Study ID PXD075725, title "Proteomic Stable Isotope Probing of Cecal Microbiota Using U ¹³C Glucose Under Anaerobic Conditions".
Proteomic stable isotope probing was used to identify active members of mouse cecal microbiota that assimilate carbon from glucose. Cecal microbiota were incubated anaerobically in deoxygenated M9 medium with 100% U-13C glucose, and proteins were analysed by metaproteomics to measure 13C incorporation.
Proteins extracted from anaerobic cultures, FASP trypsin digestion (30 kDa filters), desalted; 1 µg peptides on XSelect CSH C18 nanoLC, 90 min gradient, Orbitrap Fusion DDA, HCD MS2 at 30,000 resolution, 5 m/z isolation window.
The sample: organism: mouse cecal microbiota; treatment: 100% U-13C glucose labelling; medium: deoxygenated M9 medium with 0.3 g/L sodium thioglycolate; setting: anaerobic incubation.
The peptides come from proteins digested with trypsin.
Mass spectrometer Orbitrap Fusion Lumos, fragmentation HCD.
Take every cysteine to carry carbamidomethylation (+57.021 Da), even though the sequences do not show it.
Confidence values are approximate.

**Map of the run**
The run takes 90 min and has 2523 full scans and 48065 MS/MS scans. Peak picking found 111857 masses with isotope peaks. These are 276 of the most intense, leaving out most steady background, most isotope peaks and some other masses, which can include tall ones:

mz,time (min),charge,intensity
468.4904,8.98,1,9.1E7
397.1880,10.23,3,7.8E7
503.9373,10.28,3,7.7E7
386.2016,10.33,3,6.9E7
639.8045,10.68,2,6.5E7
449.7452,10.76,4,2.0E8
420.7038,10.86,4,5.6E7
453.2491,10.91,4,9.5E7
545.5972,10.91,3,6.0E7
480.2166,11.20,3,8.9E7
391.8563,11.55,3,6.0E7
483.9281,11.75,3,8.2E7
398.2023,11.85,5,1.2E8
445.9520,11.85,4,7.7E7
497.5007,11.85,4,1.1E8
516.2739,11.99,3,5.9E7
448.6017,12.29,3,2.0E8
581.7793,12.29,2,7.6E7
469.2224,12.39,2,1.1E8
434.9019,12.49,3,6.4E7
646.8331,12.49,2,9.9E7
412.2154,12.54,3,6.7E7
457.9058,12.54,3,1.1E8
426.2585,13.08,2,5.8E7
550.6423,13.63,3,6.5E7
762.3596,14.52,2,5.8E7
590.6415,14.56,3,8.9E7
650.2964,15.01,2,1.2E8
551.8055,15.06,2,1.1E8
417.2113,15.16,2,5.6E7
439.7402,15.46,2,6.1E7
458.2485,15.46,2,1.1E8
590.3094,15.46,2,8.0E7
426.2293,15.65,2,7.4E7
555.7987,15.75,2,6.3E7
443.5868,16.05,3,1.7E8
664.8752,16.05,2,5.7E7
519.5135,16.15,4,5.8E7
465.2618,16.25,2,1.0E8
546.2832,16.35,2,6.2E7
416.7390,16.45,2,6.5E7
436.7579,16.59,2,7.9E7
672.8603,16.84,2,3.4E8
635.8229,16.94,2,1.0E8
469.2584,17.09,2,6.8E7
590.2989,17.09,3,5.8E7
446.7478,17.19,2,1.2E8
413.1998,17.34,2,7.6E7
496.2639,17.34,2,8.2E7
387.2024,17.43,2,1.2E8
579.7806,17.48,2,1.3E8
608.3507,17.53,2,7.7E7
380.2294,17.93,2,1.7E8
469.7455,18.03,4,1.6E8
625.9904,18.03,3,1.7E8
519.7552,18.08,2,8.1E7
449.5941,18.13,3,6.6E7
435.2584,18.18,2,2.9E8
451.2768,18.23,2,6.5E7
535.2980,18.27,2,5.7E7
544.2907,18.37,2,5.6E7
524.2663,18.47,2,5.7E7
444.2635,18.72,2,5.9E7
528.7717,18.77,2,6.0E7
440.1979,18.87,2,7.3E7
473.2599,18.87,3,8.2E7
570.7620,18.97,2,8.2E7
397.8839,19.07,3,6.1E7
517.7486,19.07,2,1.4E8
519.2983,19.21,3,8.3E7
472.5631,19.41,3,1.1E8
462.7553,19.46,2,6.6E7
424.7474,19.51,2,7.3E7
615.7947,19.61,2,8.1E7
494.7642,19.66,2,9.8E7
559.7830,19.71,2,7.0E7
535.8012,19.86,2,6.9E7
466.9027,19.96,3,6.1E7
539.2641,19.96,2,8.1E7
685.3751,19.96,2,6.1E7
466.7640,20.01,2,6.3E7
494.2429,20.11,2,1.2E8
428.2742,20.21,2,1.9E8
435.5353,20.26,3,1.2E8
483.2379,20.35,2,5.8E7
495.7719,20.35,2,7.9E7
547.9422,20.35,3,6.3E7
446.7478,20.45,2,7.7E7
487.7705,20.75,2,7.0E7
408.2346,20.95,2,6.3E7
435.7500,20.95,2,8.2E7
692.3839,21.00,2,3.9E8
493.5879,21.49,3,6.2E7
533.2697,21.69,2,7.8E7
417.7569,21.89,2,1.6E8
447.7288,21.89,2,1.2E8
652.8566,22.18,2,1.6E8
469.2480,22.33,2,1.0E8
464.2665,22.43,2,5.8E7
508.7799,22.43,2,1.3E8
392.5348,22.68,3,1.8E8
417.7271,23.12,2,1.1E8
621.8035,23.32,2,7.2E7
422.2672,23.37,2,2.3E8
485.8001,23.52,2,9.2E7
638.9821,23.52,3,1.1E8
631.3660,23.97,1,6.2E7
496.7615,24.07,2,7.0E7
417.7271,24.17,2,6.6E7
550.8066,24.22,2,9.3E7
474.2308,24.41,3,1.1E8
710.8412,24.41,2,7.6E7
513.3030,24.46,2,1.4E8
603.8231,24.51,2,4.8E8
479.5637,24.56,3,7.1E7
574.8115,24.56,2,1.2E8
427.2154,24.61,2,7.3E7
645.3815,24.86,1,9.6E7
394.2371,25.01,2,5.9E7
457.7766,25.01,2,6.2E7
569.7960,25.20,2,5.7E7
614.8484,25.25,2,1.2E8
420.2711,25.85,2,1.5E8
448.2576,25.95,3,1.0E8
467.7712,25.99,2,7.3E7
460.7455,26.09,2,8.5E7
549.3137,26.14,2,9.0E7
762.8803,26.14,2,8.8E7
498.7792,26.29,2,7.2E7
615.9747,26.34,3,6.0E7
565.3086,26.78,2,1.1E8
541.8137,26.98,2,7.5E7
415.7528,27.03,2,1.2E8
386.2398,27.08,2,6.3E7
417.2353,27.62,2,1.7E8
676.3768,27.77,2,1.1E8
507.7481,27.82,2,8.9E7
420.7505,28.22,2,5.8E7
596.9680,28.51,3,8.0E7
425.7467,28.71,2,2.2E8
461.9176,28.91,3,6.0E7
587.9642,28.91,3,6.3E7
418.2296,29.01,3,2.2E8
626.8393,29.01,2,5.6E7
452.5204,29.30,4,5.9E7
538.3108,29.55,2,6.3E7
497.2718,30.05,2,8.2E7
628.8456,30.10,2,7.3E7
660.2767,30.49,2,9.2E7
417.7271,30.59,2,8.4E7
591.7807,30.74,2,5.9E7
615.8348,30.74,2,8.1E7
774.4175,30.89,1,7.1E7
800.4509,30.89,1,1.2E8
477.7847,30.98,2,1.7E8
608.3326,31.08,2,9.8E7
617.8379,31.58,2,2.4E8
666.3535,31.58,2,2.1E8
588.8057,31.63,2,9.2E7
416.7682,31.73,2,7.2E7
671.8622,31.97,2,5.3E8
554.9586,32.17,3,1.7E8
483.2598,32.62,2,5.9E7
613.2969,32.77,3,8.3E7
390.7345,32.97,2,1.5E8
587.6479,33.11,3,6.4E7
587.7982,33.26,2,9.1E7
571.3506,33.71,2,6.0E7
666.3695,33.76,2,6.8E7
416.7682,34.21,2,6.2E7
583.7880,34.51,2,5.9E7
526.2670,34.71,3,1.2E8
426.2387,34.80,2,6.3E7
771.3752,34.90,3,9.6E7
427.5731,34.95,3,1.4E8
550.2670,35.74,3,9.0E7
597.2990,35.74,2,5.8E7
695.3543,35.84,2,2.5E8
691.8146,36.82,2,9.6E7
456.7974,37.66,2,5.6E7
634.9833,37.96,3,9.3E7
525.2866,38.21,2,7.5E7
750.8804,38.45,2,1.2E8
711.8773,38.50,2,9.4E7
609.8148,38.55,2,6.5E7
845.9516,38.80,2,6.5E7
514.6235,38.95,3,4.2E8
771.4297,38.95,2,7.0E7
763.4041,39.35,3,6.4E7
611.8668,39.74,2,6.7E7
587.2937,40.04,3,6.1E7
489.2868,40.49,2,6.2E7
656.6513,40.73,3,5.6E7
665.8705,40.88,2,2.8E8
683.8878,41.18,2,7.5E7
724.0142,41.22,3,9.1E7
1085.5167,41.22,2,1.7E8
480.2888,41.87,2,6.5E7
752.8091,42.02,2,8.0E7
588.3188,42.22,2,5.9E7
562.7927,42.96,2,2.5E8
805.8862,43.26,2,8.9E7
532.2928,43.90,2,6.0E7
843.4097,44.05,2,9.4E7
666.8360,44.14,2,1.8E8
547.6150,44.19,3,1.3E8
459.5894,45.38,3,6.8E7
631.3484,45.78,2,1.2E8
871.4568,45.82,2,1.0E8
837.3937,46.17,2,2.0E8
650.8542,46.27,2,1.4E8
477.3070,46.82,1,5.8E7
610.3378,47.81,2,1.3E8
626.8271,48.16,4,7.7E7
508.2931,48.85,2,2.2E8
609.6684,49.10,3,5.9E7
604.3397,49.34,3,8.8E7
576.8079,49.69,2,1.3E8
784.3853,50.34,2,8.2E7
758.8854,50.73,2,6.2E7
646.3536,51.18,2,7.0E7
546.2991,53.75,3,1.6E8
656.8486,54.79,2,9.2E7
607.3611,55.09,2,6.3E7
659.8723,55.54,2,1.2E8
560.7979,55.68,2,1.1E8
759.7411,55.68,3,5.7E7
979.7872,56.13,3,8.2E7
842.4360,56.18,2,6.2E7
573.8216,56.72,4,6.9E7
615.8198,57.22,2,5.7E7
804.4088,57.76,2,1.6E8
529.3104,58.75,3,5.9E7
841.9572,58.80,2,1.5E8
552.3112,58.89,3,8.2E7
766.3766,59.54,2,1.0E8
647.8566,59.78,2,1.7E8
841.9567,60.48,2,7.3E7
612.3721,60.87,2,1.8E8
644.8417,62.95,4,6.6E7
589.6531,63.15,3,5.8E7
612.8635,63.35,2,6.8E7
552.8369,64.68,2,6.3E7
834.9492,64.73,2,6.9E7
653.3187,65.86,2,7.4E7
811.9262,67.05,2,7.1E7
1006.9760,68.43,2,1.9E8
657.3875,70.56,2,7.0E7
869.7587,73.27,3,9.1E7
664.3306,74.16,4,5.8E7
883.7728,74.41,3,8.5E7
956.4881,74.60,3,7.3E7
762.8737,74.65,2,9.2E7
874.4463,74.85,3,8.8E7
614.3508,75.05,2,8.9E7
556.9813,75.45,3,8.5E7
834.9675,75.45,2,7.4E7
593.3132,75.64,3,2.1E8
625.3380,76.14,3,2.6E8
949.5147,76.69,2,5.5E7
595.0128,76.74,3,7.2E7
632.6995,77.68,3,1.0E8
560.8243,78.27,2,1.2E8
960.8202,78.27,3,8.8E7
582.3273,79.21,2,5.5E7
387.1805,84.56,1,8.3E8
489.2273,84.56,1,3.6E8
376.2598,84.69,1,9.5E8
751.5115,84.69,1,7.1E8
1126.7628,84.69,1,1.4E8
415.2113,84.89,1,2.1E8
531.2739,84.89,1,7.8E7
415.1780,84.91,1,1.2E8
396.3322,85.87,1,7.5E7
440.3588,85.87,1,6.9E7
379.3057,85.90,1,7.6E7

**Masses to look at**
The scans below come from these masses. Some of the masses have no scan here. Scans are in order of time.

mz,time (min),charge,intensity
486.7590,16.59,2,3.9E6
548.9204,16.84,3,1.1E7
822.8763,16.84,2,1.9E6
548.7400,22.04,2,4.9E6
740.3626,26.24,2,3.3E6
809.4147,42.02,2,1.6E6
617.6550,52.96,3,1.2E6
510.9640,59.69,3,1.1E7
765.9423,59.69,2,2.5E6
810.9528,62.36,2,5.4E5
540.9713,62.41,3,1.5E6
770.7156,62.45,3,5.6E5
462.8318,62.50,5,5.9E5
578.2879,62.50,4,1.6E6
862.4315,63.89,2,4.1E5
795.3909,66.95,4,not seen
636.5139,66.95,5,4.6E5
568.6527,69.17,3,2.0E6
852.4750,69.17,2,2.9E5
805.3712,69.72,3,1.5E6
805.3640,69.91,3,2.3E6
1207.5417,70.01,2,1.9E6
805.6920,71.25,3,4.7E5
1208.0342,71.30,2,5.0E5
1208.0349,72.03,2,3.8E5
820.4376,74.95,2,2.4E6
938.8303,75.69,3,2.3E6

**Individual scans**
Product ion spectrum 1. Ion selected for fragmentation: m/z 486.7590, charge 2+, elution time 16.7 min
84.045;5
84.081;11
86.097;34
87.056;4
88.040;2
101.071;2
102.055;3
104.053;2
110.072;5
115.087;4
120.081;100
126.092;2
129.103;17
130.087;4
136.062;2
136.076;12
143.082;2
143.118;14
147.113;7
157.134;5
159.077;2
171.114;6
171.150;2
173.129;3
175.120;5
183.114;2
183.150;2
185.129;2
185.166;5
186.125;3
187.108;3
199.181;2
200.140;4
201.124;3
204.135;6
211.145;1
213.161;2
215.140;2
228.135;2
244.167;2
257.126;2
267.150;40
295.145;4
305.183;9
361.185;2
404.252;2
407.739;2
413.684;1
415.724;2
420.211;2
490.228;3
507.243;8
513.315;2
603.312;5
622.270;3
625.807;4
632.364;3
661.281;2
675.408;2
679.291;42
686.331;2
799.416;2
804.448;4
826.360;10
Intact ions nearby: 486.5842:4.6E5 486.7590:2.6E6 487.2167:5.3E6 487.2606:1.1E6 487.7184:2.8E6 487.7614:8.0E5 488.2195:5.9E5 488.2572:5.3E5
Top candidate: AANILEGER (confidence 90%)
Annotation:
- imm E-18, 84.045
- imm L/I, 86.097
- imm N, 87.056
- imm E, 102.055
- a2, 115.087
- b2, 143.082
- y1, 175.120
- b3, 257.126
- y3, 361.185
- y7(2+), 415.724
- y4, 490.228
- y5, 603.312

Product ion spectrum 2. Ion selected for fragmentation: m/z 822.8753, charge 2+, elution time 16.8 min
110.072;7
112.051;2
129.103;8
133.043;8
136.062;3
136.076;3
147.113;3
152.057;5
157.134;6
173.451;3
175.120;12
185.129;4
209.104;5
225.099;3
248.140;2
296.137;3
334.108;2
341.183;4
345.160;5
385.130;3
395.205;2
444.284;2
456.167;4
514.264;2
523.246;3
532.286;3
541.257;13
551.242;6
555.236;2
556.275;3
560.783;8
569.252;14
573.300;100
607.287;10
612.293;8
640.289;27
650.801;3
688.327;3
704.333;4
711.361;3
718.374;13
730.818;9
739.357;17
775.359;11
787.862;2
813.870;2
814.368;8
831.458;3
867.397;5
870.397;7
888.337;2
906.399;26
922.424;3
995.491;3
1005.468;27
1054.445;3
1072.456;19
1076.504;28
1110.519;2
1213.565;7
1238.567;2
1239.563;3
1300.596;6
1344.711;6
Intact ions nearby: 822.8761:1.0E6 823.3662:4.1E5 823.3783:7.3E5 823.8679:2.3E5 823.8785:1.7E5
Top candidate: ALCSHAVMSDPATER (confidence 99%)
Annotation:
- imm H, 110.072
- imm C(cam), 133.043
- a2, 157.134
- y1, 175.120
- b2, 185.129
- internal HA, 209.104
- internal SH, 225.099
- internal SHA, 296.137
- internal MSD, 334.108
- b3, 345.160
- internal CSH, 385.130
- internal SHAV, 395.205
- internal CSHA, 456.167
- a5, 541.257
- b5-18, 551.242
- y5-17, 556.275
- b5, 569.252
- y5, 573.300
- y11(2+), 607.287
- a6, 612.293
- b6, 640.289
- y12(2+), 650.801
- y6, 688.327
- a7, 711.361
- y13(2+), 730.818
- b7, 739.357
- y7, 775.359
- prec-18(2+), 813.870
- prec-17(2+), 814.368
- b8, 870.397
- y8, 906.399
- y9, 1005.468
- b10-18, 1054.445
- b10, 1072.456
- y10, 1076.504
- y11, 1213.565
- y12, 1300.596

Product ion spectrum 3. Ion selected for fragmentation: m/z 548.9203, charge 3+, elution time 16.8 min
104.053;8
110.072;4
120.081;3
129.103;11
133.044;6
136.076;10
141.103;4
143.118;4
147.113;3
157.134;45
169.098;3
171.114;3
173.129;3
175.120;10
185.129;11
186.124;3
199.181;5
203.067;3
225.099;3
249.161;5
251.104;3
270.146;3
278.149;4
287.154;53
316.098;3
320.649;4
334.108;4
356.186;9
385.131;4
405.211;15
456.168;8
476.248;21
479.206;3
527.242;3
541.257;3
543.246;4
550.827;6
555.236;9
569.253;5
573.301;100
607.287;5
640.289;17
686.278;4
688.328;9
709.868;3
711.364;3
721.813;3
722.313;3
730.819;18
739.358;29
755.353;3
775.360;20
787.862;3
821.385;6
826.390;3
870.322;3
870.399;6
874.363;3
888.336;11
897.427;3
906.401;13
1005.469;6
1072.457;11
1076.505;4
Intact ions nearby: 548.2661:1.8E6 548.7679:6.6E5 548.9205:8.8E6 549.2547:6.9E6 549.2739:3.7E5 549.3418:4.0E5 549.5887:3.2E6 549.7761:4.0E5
Same neutral mass as scan 2, at another charge and at about the same time. The peaks in common include that scan's y5, y6, y7, y8, y9, y10, y11(2+) and y13(2+).
Top candidate: ALCSHAVMSDPATER (confidence 99%)
Annotation:
- imm M, 104.053
- imm H, 110.072
- imm C(cam), 133.044
- internal PA-28, 141.103
- internal AV-28, 143.118
- a2, 157.134
- internal PA, 169.098
- internal AV, 171.114
- y1, 175.120
- b2, 185.129
- internal SD, 203.067
- internal SH, 225.099
- internal PAT, 270.146
- y5-18(2+), 278.149
- y5(2+), 287.154
- internal MSD-18, 316.098
- b6(2+), 320.649
- internal MSD, 334.108
- internal CSH, 385.131
- y3, 405.211
- internal CSHA, 456.168
- y4, 476.248
- a5, 541.257
- prec-17(3+), 543.246
- b5, 569.253
- y5, 573.301
- y11(2+), 607.287
- b6, 640.289
- y6, 688.328
- a7, 711.364
- y13-18(2+), 721.813
- y13-18(2+) isotope, 722.313
- y13(2+), 730.819
- b7, 739.358
- y7, 775.360
- b8, 870.399
- y8, 906.401
- y9, 1005.469
- b10, 1072.457
- y10, 1076.505

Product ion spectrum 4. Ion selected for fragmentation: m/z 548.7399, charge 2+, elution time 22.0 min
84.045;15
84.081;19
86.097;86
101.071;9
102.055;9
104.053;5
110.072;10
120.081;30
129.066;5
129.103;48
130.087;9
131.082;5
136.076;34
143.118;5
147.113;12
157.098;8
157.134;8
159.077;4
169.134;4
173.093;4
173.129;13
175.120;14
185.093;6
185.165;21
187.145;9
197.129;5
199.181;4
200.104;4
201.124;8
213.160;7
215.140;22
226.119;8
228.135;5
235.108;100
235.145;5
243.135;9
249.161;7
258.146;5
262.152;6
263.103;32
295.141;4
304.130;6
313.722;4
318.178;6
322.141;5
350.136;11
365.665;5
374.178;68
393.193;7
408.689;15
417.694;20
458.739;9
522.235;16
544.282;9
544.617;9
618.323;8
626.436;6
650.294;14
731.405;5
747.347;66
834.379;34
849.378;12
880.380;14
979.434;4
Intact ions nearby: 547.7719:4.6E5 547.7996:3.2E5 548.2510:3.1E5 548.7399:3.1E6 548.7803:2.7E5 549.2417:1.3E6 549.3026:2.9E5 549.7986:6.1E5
Top candidate: DFSPQEMSR (confidence 99%)
Annotation:
- imm E-18, 84.045
- imm Q, 101.071
- imm E, 102.055
- imm M, 104.053
- imm F, 120.081
- internal SP-28, 157.098
- y1, 175.120
- internal SP, 185.093
- internal PQ, 226.119
- a2, 235.108
- y2, 262.152
- b2, 263.103
- a3, 322.141
- b3, 350.136
- y6-17(2+), 365.665
- y6(2+), 374.178
- y3, 393.193
- y7-18(2+), 408.689
- y7(2+), 417.694
- y4, 522.235
- y5, 650.294
- y6, 747.347
- y7, 834.379

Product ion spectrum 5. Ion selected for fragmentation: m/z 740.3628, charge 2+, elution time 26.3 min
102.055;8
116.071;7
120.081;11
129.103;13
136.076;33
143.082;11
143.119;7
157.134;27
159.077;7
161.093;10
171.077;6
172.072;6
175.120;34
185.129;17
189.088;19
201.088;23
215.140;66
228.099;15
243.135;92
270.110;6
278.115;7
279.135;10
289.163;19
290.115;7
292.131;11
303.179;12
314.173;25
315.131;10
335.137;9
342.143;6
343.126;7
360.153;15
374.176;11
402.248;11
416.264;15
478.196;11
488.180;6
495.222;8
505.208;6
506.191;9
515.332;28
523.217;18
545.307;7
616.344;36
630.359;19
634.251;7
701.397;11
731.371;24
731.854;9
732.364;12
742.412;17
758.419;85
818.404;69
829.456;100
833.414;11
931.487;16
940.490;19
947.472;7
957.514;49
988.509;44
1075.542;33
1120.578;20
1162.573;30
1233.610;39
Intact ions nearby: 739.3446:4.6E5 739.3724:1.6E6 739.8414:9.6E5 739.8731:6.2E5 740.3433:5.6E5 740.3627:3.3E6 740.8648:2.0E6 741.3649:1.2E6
Top candidate: STGNYQAGADLINR (confidence 99%)
Annotation:
- imm Y, 136.076
- internal TG, 159.077
- a2, 161.093
- b2-18, 171.077
- internal GN, 172.072
- y1, 175.120
- b2, 189.088
- b3-18, 228.099
- internal NY, 278.115
- y2, 289.163
- internal YQ, 292.131
- internal AGAD, 315.131
- internal GNY, 335.137
- b4-18, 342.143
- b4-17, 343.126
- b4, 360.153
- y3, 402.248
- a5, 495.222
- b5-18, 505.208
- b5-17, 506.191
- y4, 515.332
- b5, 523.217
- y5, 630.359
- b6-17, 634.251
- y6, 701.397
- prec-17(2+), 731.854
- y7, 758.419
- y8, 829.456
- y9-17, 940.490
- y9, 957.514
- y10, 1120.578

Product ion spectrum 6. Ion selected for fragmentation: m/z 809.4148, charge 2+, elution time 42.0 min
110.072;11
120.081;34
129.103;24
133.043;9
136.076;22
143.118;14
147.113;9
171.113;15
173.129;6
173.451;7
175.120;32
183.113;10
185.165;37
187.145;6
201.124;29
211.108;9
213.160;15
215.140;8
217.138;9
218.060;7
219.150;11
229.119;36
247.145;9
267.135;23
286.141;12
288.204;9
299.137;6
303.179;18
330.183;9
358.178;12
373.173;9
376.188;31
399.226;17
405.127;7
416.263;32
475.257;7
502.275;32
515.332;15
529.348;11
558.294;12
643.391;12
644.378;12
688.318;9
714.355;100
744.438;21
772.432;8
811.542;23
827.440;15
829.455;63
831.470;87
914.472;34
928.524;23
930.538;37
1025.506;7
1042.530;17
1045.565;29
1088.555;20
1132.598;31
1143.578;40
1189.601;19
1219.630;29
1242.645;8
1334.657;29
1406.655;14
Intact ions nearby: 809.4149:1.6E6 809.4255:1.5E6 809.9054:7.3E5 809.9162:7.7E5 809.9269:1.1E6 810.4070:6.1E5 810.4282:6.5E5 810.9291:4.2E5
Top candidate: EVFVTQSIPDGGGVGR (confidence 99%)
Annotation:
- imm F, 120.081
- y1, 175.120
- a2, 201.124
- b2-18, 211.108
- b2, 229.119
- b3-18, 358.178
- b3, 376.188
- b4, 475.257
- y6, 502.275
- b5-18, 558.294
- y8, 714.355
- y9, 827.440
- y10, 914.472
- y11-17, 1025.506
- y11, 1042.530
- y12, 1143.578
- y13, 1242.645
Further peaks fit a co-eluting peptide: LGIDSSDVSTQVIQR, charge 2, m/z 809.42; its peaks: b2 171.113, y2 303.179, b4 399.226, y3 416.263, y4 515.332, y5 643.391, b7 688.318, y6 744.438, y7 831.470, y8 930.538, y9 1045.565, y10 1132.598, y11 1219.630, y12 1334.657

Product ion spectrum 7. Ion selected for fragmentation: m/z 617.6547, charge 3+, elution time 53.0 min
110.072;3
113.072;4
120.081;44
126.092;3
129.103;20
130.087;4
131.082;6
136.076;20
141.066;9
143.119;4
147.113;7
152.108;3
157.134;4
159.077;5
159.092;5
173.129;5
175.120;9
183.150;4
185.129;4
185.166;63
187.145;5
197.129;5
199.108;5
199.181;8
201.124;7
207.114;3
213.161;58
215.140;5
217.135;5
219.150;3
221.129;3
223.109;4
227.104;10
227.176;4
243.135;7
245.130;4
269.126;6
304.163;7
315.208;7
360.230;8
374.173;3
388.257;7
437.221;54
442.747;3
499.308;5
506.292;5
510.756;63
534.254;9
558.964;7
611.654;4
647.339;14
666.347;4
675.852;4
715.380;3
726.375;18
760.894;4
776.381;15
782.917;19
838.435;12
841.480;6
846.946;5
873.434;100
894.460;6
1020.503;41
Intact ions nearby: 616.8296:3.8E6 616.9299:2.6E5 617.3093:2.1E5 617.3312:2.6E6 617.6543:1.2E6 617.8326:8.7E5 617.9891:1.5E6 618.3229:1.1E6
Top candidate: GTQLTDNVKDLYDLGAK (confidence 99%)
Annotation:
- y1-18, 129.103
- y1-17, 130.087
- a2, 131.082
- imm Y, 136.076
- b2-18, 141.066
- y1, 147.113
- b2, 159.077
- y2-17, 201.124
- b3-18, 269.126
- y4, 388.257
- prec-18(3+), 611.654
- y6, 666.347
- y12(2+), 675.852
- y13(2+), 726.375
- y14(2+), 782.917
- y15-17(2+), 838.435
- y15(2+), 846.946
- y8, 894.460
Further peaks fit a co-eluting peptide: LVFPELTEER, charge 2, m/z 616.83; its peaks: y1 175.120, b2 213.161, y2 304.163, b3 360.230, y4 534.254, y5 647.339, y6 776.381, y7 873.434, y8 1020.503

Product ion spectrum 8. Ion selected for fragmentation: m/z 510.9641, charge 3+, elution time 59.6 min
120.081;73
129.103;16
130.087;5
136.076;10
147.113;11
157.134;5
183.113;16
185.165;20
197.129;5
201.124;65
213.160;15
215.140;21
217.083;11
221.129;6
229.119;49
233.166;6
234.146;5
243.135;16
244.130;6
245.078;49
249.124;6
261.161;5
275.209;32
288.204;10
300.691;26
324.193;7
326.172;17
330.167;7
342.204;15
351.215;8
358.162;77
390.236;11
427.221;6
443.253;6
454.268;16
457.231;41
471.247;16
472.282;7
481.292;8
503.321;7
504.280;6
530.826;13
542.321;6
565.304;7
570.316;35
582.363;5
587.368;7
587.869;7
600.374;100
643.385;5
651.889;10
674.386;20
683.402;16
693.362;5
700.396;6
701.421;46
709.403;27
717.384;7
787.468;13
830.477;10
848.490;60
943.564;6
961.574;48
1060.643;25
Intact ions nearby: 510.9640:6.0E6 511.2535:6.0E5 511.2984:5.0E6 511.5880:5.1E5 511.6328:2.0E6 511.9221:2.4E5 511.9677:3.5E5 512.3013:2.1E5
Top candidate: IDEIVLFTPLDKK (confidence 99%)
Annotation:
- imm F, 120.081
- y1-18, 129.103
- y1-17, 130.087
- y1, 147.113
- internal IV-28, 185.165
- a2, 201.124
- internal IV, 213.160
- internal EI-28, 215.140
- internal DE-28, 217.083
- internal FT-28, 221.129
- b2, 229.119
- internal LF-28, 233.166
- internal EI, 243.135
- internal DK, 244.130
- internal DE, 245.078
- internal FT, 249.124
- internal LF, 261.161
- y2, 275.209
- y5(2+), 300.691
- internal EIV-18, 324.193
- internal PLD, 326.172
- a3, 330.167
- internal EIV, 342.204
- y6(2+), 351.215
- b3, 358.162
- y3, 390.236
- internal TPLD, 427.221
- a4, 443.253
- internal PLDK, 454.268
- internal DEIV, 457.231
- b4, 471.247
- y8-18(2+), 472.282
- y8(2+), 481.292
- y4, 503.321
- y9(2+), 530.826
- a5, 542.321
- b5, 570.316
- y5-18, 582.363
- y10(2+), 587.368
- y10(2+) isotope, 587.869
- y5, 600.374
- y11(2+), 651.889
- b6, 683.402
- y12-18(2+), 700.396
- y6, 701.421
- y12(2+), 709.403
- b7, 830.477
- y7, 848.490
- y8-18, 943.564
- y8, 961.574
- y9, 1060.643

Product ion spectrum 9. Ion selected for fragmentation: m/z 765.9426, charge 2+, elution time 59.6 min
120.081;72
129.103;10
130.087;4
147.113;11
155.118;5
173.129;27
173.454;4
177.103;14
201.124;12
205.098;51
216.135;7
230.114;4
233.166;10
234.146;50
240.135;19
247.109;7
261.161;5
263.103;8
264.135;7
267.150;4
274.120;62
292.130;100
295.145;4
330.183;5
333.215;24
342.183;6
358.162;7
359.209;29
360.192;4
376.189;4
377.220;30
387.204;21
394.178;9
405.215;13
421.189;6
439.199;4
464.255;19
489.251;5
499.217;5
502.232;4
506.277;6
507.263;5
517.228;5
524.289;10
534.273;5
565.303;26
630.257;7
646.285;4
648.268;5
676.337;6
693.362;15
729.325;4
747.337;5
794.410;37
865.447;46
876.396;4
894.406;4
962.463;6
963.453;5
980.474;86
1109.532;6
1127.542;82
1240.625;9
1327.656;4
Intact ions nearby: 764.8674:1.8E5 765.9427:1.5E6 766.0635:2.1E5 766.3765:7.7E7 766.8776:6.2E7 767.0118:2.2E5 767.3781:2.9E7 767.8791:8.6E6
Top candidate: IDEIVLFTPLDKK (confidence 45%); else none of these (confidence 55%)
Annotation:
- imm F, 120.081
- y1-18, 129.103
- y1-17, 130.087
- y1, 147.113
- a2, 201.124
- b3, 358.162
Further peaks fit a co-eluting peptide: FGSLFDATQTMVSK, charge 2, m/z 766.38; its peaks: b2 205.098, y2 234.146, b3 292.130, y3 333.215, b4 405.215, y4 464.255, y5 565.303, y6 693.362, y7 794.410, y8 865.447, y9 980.474, y10 1127.542, y11 1240.625, y12 1327.656

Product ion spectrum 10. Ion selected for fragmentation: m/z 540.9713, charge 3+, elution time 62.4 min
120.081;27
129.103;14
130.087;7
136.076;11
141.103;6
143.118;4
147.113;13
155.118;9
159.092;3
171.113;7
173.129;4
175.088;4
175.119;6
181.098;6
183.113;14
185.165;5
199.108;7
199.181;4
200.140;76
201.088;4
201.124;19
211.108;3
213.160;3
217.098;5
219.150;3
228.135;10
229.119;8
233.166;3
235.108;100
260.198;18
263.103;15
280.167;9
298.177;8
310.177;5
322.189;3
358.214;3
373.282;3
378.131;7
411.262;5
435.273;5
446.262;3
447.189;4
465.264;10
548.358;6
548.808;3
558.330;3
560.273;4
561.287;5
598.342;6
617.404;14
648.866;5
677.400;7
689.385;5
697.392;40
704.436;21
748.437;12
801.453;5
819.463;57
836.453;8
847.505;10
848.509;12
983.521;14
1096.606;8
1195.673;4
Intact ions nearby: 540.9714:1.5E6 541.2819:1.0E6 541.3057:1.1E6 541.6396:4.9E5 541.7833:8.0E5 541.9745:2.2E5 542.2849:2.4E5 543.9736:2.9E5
Top candidate: NIPTVLFFKDGELK (confidence 99%)
Annotation:
- imm F, 120.081
- y1-18, 129.103
- y1-17, 130.087
- y1, 147.113
- a2, 200.140
- b2-17, 211.108
- b2, 228.135
- y2, 260.198
- internal PTV-18, 280.167
- internal PTV, 298.177
- internal IPTV, 411.262
- y4, 446.262
- y12(3+), 465.264
- y9(2+), 548.808
- internal PTVLF, 558.330
- y5, 561.287
- y10(2+), 598.342
- y11(2+), 648.866
- y6, 689.385
- y12(2+), 697.392
- y7, 836.453
- y8, 983.521
- y9, 1096.606
- y10, 1195.673

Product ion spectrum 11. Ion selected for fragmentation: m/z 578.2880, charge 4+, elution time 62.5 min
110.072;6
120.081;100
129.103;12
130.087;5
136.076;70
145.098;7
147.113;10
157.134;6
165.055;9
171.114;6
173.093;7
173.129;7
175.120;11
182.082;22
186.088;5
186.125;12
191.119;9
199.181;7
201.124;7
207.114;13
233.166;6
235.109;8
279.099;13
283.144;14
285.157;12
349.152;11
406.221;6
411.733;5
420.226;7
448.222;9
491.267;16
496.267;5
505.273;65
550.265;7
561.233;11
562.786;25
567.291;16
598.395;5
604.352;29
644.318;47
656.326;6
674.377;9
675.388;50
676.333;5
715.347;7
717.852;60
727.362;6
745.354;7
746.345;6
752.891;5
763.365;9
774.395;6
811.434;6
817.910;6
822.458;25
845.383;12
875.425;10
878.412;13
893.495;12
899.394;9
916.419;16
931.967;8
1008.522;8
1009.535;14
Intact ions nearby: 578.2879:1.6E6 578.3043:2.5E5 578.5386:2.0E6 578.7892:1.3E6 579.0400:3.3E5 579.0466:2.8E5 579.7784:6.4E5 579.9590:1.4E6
Top candidate: YANVLDSLFYDPTHSFHKR (confidence 99%)
Annotation:
- imm H, 110.072
- imm F, 120.081
- imm Y, 136.076
- internal SL-28, 173.129
- y1, 175.120
- internal AN, 186.088
- internal SL, 201.124
- a2, 207.114
- b2, 235.109
- internal YD, 279.099
- internal ANV, 285.157
- b3, 349.152
- y6(2+), 406.221
- a4, 420.226
- b4, 448.222
- y8-18(2+), 496.267
- y8(2+), 505.273
- y9(2+), 562.786
- y10(2+), 644.318
- y5, 674.377
- b6, 676.333
- y11(2+), 717.852
- b7-18, 745.354
- b7-17, 746.345
- b7, 763.365
- y12(2+), 774.395
- y6, 811.434
- y13(2+), 817.910
- y14(2+), 875.425
- y15(2+), 931.967
- y8, 1009.535

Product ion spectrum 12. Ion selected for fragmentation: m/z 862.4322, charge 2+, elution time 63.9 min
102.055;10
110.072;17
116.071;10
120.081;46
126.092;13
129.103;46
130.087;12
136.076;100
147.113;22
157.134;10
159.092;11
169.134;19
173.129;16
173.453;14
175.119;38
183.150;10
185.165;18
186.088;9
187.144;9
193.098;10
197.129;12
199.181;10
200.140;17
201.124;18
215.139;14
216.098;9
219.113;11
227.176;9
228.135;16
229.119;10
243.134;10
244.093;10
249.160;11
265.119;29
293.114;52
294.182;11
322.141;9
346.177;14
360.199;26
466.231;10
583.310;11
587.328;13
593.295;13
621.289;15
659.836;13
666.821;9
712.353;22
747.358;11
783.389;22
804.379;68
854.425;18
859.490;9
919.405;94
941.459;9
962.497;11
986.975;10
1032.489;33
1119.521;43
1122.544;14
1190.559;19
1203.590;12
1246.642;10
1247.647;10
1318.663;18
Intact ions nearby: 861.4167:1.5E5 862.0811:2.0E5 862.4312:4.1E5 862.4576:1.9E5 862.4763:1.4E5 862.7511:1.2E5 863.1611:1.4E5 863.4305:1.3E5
Top candidate: YELPVNDSQIVGDFK (confidence 80%); else none of these (confidence 20%)
Annotation:
- imm E, 102.055
- imm F, 120.081
- y1-18, 129.103
- y1-17, 130.087
- imm Y, 136.076
- y1, 147.113
- a2, 265.119
- b2, 293.114
- y2, 294.182
- y4, 466.231
- y12(2+), 659.836
- y10, 1122.544
- y12, 1318.663

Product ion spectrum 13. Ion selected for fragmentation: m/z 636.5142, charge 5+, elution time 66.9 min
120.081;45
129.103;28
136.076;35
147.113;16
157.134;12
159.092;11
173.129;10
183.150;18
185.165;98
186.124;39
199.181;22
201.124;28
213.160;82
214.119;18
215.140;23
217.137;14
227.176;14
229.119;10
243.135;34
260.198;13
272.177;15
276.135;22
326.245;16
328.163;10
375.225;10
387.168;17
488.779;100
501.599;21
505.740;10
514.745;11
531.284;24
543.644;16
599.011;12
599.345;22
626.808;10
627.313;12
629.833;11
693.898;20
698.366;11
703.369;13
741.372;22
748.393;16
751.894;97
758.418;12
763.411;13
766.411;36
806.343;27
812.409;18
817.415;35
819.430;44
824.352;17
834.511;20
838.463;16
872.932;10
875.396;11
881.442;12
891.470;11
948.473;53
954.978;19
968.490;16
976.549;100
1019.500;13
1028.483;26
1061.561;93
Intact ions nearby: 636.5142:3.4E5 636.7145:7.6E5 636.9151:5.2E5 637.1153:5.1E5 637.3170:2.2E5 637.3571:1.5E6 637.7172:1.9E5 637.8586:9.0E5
Top candidate: LAHYANAATDIEFQMPFGFKEVEGIHSR (confidence 90%)
Annotation:
- imm F, 120.081
- imm Y, 136.076
- a2, 157.134
- internal ANAA, 328.163
- y13(3+), 501.599
- b10-18(2+), 505.740
- b10(2+), 514.745
- b12-18(2+), 626.808
- b12-18(2+) isotope, 627.313
- y11(2+), 629.833
- y6, 698.366
- y12(2+), 703.369
- b7, 741.372
- y13(2+), 751.894
- b8, 812.409
- y14(2+), 817.415
- y15-17(2+), 872.932
- y15(2+), 881.442
- y16(2+), 954.978
- y17(2+), 1019.500
- b10, 1028.483
Further peaks fit a co-eluting peptide: VLLEAEMLDLK, charge 2, m/z 637.36; its peaks: y1 147.113, b2 213.160, y2 260.198, b3 326.245, y3 375.225, y6 748.393, y7 819.430, y8 948.473, y9 1061.561

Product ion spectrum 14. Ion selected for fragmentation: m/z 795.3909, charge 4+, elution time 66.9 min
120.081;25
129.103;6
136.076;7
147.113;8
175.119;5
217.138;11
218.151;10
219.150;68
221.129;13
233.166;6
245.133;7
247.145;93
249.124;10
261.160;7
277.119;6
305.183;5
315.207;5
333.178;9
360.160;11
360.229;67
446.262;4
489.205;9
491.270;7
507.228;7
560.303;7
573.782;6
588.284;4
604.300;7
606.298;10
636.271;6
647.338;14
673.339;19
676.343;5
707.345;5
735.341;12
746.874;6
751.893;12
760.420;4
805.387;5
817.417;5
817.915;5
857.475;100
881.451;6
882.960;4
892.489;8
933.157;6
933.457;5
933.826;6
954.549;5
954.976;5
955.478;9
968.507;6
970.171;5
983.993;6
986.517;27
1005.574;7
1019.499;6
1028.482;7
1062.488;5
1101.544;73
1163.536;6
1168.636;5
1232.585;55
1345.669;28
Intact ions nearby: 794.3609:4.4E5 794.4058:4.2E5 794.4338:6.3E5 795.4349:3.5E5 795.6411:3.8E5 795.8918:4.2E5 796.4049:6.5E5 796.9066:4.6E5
Same neutral mass as scan 13, at another charge and at about the same time. The peaks in common include that scan's b10, y13(2+), y14(2+), y15(2+), y16(2+) and y17(2+).
Top candidate: LAHYANAATDIEFQMPFGFKEVEGIHSR (confidence 90%)
Annotation:
- imm F, 120.081
- imm Y, 136.076
- y1, 175.119
- y13(2+), 751.893
- y14(2+), 817.417
- y14(2+) isotope, 817.915
- y15(2+), 881.451
- y16(2+), 954.976
- y16(2+) isotope, 955.478
- y17(2+), 1019.499
- b10, 1028.482
- b22-17(2+), 1232.585
Further peaks fit a co-eluting peptide: LGTFYIQQAFIGTK, charge 2, m/z 793.93; its peaks: y1 147.113, y3 305.183, y8 892.489, y9 1005.574, y10 1168.636

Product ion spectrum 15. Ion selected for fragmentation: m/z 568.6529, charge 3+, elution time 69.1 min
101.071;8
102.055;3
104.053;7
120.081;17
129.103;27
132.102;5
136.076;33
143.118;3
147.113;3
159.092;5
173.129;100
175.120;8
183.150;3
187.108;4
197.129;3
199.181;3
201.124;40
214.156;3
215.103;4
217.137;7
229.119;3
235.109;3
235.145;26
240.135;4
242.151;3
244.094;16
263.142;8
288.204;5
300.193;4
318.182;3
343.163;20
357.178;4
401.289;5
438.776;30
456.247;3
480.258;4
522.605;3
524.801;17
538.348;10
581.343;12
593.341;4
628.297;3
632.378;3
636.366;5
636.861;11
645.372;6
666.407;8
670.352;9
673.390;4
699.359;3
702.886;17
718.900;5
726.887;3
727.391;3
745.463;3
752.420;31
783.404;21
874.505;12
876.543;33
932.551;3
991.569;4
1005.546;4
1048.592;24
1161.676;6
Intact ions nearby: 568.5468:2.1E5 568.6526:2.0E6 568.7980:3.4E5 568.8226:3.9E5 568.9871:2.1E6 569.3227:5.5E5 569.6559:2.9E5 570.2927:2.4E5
Top candidate: TVVDQIGDPLQHLLR (confidence 99%)
Annotation:
- imm Q, 101.071
- a2, 173.129
- y1, 175.120
- internal VD-28, 187.108
- b2, 201.124
- internal QI-28, 214.156
- internal VD, 215.103
- internal QI, 242.151
- internal DQ, 244.094
- y2, 288.204
- b3, 300.193
- internal VDQ, 343.163
- internal DQI, 357.178
- y3, 401.289
- y7(2+), 438.776
- internal VDQI, 456.247
- y9(2+), 524.801
- y4, 538.348
- y10(2+), 581.343
- y11-18(2+), 636.366
- y11-17(2+), 636.861
- y11(2+), 645.372
- y5, 666.407
- y12(2+), 702.886
- y13(2+), 752.420
- y7, 876.543
- y8, 991.569
- y9, 1048.592
- y10, 1161.676

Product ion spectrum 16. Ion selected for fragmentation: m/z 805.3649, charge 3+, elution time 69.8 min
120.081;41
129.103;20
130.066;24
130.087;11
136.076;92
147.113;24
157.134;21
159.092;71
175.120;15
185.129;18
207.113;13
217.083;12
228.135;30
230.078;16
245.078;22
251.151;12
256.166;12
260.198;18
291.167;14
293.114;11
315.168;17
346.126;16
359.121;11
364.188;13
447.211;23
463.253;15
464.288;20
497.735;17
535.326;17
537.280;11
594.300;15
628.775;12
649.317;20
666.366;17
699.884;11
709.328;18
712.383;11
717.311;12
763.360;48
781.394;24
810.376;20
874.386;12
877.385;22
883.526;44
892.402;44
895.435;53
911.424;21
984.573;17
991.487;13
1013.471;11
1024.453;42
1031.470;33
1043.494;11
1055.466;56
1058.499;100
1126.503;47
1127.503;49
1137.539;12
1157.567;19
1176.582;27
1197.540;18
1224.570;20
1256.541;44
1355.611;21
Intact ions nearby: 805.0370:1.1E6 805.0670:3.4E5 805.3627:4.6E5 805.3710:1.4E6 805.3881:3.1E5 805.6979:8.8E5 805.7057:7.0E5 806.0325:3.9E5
Top candidate: VQSPIEDFDWAAYENGETAGSK (confidence 99%)
Annotation:
- imm F, 120.081
- y1-18, 129.103
- y1-17, 130.087
- imm Y, 136.076
- y1, 147.113
- imm W, 159.092
- b2, 228.135
- y3, 291.167
- b3, 315.168
- y5, 463.253
- y7, 649.317
- internal PIEDFD, 717.311
- y8, 763.360
- y9-18, 874.386
- y9, 892.402
- b9, 1031.470
- y10, 1055.466
- y11, 1126.503
- y12, 1197.540
Further peaks fit a co-eluting peptide: HLSQQDTTTDEVYNDMAGFLK, charge 3, m/z 805.04; its peaks: b2 251.151, y2 260.198, y4 464.288, y5 535.326, b5 594.300, y6 666.366, b6 709.328, y7 781.394, b7 810.376, y8 895.435, b8 911.424, y9 1058.499, b10 1127.503, y10 1157.567, b11 1256.541, b12 1355.611

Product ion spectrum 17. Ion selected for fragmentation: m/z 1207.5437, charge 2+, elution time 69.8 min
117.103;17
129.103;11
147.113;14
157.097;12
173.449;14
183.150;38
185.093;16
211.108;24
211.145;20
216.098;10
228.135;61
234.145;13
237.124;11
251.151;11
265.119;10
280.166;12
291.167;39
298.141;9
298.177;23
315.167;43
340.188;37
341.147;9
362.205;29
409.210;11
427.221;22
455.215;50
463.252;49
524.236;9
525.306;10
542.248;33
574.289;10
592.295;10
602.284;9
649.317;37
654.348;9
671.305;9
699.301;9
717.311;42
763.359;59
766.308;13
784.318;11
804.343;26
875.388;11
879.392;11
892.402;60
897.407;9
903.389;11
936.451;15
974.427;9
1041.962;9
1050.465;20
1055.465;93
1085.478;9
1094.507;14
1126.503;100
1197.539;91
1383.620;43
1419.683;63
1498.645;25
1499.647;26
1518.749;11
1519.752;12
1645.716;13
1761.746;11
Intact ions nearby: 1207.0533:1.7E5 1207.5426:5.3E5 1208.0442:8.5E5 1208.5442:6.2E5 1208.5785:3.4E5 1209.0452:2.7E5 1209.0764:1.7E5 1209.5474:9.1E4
Same neutral mass as scan 16, at another charge and at about the same time. Recurring here: that scan's y3, y5, y7, y8, y9, y10, y11 and y12.
Top candidate: VQSPIEDFDWAAYENGETAGSK (confidence 99%)
Annotation:
- y1-18, 129.103
- y1, 147.113
- internal SP-28, 157.097
- internal PI-28, 183.150
- internal SP, 185.093
- b2-17, 211.108
- internal PI, 211.145
- internal QS, 216.098
- b2, 228.135
- y2, 234.145
- internal SPI-18, 280.166
- y3, 291.167
- b3-17, 298.141
- internal SPI, 298.177
- b3, 315.167
- internal PIE, 340.188
- y4, 362.205
- internal SPIE, 427.221
- internal PIED, 455.215
- y5, 463.252
- b5, 525.306
- y6-18, 574.289
- y6, 592.295
- internal PIEDF, 602.284
- y7, 649.317
- b6, 654.348
- internal PIEDFD, 717.311
- y8, 763.359
- y9, 892.402
- y19(2+), 1050.465
- y10, 1055.465
- y20-17(2+), 1085.478
- y11, 1126.503
- y12, 1197.539
- y13, 1383.620
- y14, 1498.645
- y14 isotope, 1499.647
- y15, 1645.716

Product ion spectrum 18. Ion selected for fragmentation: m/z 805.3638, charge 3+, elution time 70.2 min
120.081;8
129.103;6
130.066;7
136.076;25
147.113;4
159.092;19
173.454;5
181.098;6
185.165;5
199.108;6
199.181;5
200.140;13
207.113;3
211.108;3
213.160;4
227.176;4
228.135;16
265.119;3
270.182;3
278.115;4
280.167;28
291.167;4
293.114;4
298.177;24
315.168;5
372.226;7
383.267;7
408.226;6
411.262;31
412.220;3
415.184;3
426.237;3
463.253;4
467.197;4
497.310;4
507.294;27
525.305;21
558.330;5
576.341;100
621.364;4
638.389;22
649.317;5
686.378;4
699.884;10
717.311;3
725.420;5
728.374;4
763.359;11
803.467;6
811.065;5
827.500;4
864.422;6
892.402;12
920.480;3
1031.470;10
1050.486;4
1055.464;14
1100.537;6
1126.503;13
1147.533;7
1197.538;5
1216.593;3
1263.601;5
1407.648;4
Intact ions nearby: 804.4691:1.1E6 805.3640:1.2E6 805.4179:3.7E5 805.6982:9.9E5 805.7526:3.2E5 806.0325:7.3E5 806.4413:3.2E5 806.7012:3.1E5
Same neutral mass as scan 17, at another charge and at about the same time. Recurring here: scan 17's y3, y5, y7, y8, y9, y10, y11 and y12.
Top candidate: VQSPIEDFDWAAYENGETAGSK (confidence 99%)
Annotation:
- imm F, 120.081
- y1-18, 129.103
- imm Y, 136.076
- y1, 147.113
- imm W, 159.092
- a2, 200.140
- b2-17, 211.108
- b2, 228.135
- internal SPI-18, 280.167
- y3, 291.167
- internal SPI, 298.177
- b3, 315.168
- b4, 412.220
- internal QSPI, 426.237
- y5, 463.253
- a5, 497.310
- b5-18, 507.294
- b5, 525.305
- y7, 649.317
- internal PIEDFD, 717.311
- y8, 763.359
- y9, 892.402
- b9, 1031.470
- y10, 1055.464
- y11, 1126.503
- y12, 1197.538

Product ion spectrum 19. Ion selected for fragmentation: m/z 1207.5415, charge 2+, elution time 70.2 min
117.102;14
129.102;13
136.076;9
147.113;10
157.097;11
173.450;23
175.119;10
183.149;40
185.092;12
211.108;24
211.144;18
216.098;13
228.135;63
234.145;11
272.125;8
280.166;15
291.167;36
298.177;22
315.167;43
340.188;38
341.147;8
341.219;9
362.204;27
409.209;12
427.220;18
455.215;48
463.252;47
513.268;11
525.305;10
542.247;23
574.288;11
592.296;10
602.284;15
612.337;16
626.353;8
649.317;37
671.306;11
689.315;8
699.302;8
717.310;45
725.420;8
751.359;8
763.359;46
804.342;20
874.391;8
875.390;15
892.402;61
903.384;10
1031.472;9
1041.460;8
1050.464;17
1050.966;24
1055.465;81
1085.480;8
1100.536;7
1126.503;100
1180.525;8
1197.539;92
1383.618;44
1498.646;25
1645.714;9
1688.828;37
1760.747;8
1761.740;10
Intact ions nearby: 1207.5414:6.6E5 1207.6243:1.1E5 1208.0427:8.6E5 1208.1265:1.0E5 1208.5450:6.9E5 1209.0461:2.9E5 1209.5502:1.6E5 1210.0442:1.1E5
Same neutral mass as scan 18, at another charge and at about the same time. The peaks in common include scan 18's y3, y5, y7, y8, y9, y10, y11 and y12.
Top candidate: VQSPIEDFDWAAYENGETAGSK (confidence 99%)
Annotation:
- y1-18, 129.102
- imm Y, 136.076
- y1, 147.113
- internal SP-28, 157.097
- internal PI-28, 183.149
- internal SP, 185.092
- b2-17, 211.108
- internal PI, 211.144
- internal QS, 216.098
- b2, 228.135
- y2, 234.145
- internal SPI-18, 280.166
- y3, 291.167
- internal SPI, 298.177
- b3, 315.167
- internal PIE, 340.188
- y4, 362.204
- internal SPIE, 427.220
- internal PIED, 455.215
- y5, 463.252
- b5, 525.305
- y6-18, 574.288
- y6, 592.296
- internal PIEDF, 602.284
- y7, 649.317
- internal PIEDFD, 717.310
- b7-18, 751.359
- y8, 763.359
- y9-18, 874.391
- y9, 892.402
- b9, 1031.472
- y19-18(2+), 1041.460
- y19(2+), 1050.464
- y19(2+) isotope, 1050.966
- y10, 1055.465
- y11, 1126.503
- y12, 1197.539
- y13, 1383.618
- y14, 1498.646
- y15, 1645.714
- y16, 1760.747
- y16 isotope, 1761.740

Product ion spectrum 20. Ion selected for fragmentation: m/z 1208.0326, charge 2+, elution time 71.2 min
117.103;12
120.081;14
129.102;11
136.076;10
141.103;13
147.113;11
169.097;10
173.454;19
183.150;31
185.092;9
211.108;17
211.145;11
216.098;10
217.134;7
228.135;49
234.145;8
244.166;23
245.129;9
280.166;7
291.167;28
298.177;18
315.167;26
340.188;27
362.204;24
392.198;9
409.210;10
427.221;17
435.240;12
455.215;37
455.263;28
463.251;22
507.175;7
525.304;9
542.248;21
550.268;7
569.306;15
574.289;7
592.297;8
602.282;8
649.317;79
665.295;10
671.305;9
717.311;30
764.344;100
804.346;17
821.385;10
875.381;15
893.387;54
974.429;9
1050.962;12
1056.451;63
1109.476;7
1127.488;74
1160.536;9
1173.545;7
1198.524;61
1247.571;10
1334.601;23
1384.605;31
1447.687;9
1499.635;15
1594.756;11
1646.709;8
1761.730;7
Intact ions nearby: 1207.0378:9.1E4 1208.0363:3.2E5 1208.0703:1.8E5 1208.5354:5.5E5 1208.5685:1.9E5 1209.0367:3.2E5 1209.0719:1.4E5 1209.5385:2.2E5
Against scan 16, this peptide measures about 0.98 Da heavier. The peaks in common include scan 16's b2, b3, y1, y3, y5 and y7. Moved by the same mass: scan 16's y8 to 764.344, y9 to 893.387, y10 to 1056.451, y11 to 1127.488, y12 to 1198.524.
Top candidate: VQSPIEDFDWAAYEN(deam)GETAGSK (confidence 99%)
Annotation:
- imm F, 120.081
- y1-18, 129.102
- imm Y, 136.076
- y1, 147.113
- internal PI-28, 183.150
- internal SP, 185.092
- b2-17, 211.108
- internal PI, 211.145
- internal QS, 216.098
- b2, 228.135
- y2, 234.145
- internal SPI-18, 280.166
- y3, 291.167
- internal SPI, 298.177
- b3, 315.167
- internal PIE, 340.188
- y4, 362.204
- internal SPIE, 427.221
- internal PIED, 455.215
- y5, 463.251
- internal EDFD, 507.175
- b5, 525.304
- y6-18, 574.289
- y6, 592.297
- internal PIEDF, 602.282
- y7, 649.317
- internal PIEDFD, 717.311
- y8, 764.344
- y9-18, 875.381
- y9, 893.387
- y19(2+), 1050.962
- y10, 1056.451
- y11-18, 1109.476
- y11, 1127.488
- y12, 1198.524
- y13, 1384.605
- y14, 1499.635
- y15, 1646.709
- y16, 1761.730

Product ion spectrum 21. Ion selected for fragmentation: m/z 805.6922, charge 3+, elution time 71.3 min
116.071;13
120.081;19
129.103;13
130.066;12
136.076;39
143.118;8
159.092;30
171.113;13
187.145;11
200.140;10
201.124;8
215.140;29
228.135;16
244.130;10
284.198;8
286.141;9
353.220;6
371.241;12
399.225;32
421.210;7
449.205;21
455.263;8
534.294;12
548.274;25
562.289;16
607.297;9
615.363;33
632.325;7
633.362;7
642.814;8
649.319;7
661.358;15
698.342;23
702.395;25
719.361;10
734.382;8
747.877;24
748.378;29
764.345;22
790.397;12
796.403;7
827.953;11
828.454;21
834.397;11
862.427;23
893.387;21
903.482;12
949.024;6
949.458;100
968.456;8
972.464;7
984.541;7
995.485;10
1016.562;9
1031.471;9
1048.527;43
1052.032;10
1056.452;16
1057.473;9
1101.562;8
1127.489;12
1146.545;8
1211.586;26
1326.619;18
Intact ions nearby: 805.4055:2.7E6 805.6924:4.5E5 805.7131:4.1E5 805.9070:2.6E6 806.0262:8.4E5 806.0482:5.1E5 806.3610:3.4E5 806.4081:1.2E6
Same neutral mass as scan 20, in a different charge state and at about the same time. Recurring here: scan 20's b2, y7, y8, y9, y10 and y11.
Top candidate: VQSPIEDFDWAAYEN(deam)GETAGSK (confidence 90%)
Annotation:
- imm F, 120.081
- y1-18, 129.103
- imm Y, 136.076
- imm W, 159.092
- a2, 200.140
- b2, 228.135
- y7, 649.319
- y8, 764.345
- y9, 893.387
- b9, 1031.471
- y10, 1056.452
- y11, 1127.489

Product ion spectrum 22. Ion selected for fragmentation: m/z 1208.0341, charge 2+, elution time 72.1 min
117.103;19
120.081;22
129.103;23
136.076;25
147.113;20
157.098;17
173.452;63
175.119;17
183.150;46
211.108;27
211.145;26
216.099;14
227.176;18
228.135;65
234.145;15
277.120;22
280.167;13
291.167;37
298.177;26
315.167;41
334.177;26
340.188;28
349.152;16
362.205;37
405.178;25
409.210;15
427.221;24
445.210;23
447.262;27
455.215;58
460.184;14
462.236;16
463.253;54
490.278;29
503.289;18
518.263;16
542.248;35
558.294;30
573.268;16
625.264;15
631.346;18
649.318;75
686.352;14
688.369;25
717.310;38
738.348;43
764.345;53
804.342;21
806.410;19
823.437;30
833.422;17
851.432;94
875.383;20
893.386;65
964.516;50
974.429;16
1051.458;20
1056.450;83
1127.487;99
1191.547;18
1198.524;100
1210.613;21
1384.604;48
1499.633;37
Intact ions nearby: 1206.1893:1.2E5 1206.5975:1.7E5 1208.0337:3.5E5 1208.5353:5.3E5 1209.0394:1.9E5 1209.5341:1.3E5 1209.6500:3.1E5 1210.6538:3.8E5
Same neutral mass as scan 21, at another charge. The peaks in common include that scan's b2, y7, y8, y9, y10 and y11.
Top candidate: VQSPIEDFDWAAYEN(deam)GETAGSK (confidence 99%)
Annotation:
- imm F, 120.081
- y1-18, 129.103
- imm Y, 136.076
- y1, 147.113
- internal PI-28, 183.150
- b2-17, 211.108
- internal PI, 211.145
- internal QS, 216.099
- b2, 228.135
- y2, 234.145
- internal SPI-18, 280.167
- y3, 291.167
- internal SPI, 298.177
- b3, 315.167
- internal PIE, 340.188
- y4, 362.205
- internal SPIE, 427.221
- internal PIED, 455.215
- y5, 463.253
- y7, 649.318
- internal PIEDFD, 717.310
- y8, 764.345
- y9-18, 875.383
- y9, 893.386
- y10, 1056.450
- y11, 1127.487
- y12, 1198.524
- y13, 1384.604
- y14, 1499.633

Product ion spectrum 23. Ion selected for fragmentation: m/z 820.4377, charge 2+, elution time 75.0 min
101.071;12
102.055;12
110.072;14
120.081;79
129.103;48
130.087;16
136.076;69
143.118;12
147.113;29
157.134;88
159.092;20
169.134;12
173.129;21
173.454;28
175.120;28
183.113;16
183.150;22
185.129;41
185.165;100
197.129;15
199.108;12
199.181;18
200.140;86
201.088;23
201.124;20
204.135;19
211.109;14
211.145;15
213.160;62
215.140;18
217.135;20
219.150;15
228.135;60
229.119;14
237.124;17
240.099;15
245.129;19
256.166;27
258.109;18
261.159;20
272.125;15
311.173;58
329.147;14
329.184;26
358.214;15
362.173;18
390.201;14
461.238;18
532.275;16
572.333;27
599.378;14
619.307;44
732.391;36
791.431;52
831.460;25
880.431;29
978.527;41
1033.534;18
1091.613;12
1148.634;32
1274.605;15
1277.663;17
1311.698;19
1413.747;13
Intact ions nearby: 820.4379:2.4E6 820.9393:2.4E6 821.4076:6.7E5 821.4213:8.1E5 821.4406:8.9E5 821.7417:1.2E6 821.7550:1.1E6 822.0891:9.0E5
Top candidate: NLTYGLFVLSAAADGK (confidence 99%)
Annotation:
- imm F, 120.081
- y1-18, 129.103
- y1-17, 130.087
- imm Y, 136.076
- y1, 147.113
- internal LS-28, 173.129
- internal LS-18, 183.113
- internal VL-28, 185.165
- internal LT-18, 197.129
- a2, 200.140
- internal LS, 201.124
- y2, 204.135
- b2-17, 211.109
- internal VL, 213.160
- internal LT, 215.140
- b2, 228.135
- internal AAD, 258.109
- internal LF, 261.159
- b3-18, 311.173
- internal AAAD, 329.147
- b3, 329.184
- y4, 390.201
- y5, 461.238
- y6, 532.275
- y7, 619.307
- y8, 732.391
- y9, 831.460
- y10, 978.527
- y11, 1091.613
- y12, 1148.634
- y13, 1311.698

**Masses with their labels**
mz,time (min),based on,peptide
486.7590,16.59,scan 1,AANILEGER
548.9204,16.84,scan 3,ALCSHAVMSDPATER
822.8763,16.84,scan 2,ALCSHAVMSDPATER
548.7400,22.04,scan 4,DFSPQEMSR
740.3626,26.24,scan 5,STGNYQAGADLINR
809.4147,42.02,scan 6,EVFVTQSIPDGGGVGR
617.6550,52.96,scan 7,GTQLTDNVKDLYDLGAK
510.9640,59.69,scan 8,IDEIVLFTPLDKK
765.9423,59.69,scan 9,IDEIVLFTPLDKK (only a guess)
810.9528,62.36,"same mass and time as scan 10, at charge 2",NIPTVLFFKDGELK
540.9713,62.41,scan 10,NIPTVLFFKDGELK
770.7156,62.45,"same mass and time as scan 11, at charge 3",YANVLDSLFYDPTHSFHKR
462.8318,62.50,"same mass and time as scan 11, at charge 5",YANVLDSLFYDPTHSFHKR
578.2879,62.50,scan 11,YANVLDSLFYDPTHSFHKR
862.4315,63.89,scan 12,YELPVNDSQIVGDFK (uncertain)
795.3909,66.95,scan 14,LAHYANAATDIEFQMPFGFKEVEGIHSR
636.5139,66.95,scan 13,LAHYANAATDIEFQMPFGFKEVEGIHSR
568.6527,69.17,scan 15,TVVDQIGDPLQHLLR
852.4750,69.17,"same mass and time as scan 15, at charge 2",TVVDQIGDPLQHLLR
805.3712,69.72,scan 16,VQSPIEDFDWAAYENGETAGSK
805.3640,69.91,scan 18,VQSPIEDFDWAAYENGETAGSK
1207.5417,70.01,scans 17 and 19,VQSPIEDFDWAAYENGETAGSK
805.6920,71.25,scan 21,VQSPIEDFDWAAYEN(deam)GETAGSK
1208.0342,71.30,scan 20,VQSPIEDFDWAAYEN(deam)GETAGSK
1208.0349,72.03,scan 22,VQSPIEDFDWAAYEN(deam)GETAGSK
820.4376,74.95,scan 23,NLTYGLFVLSAAADGK
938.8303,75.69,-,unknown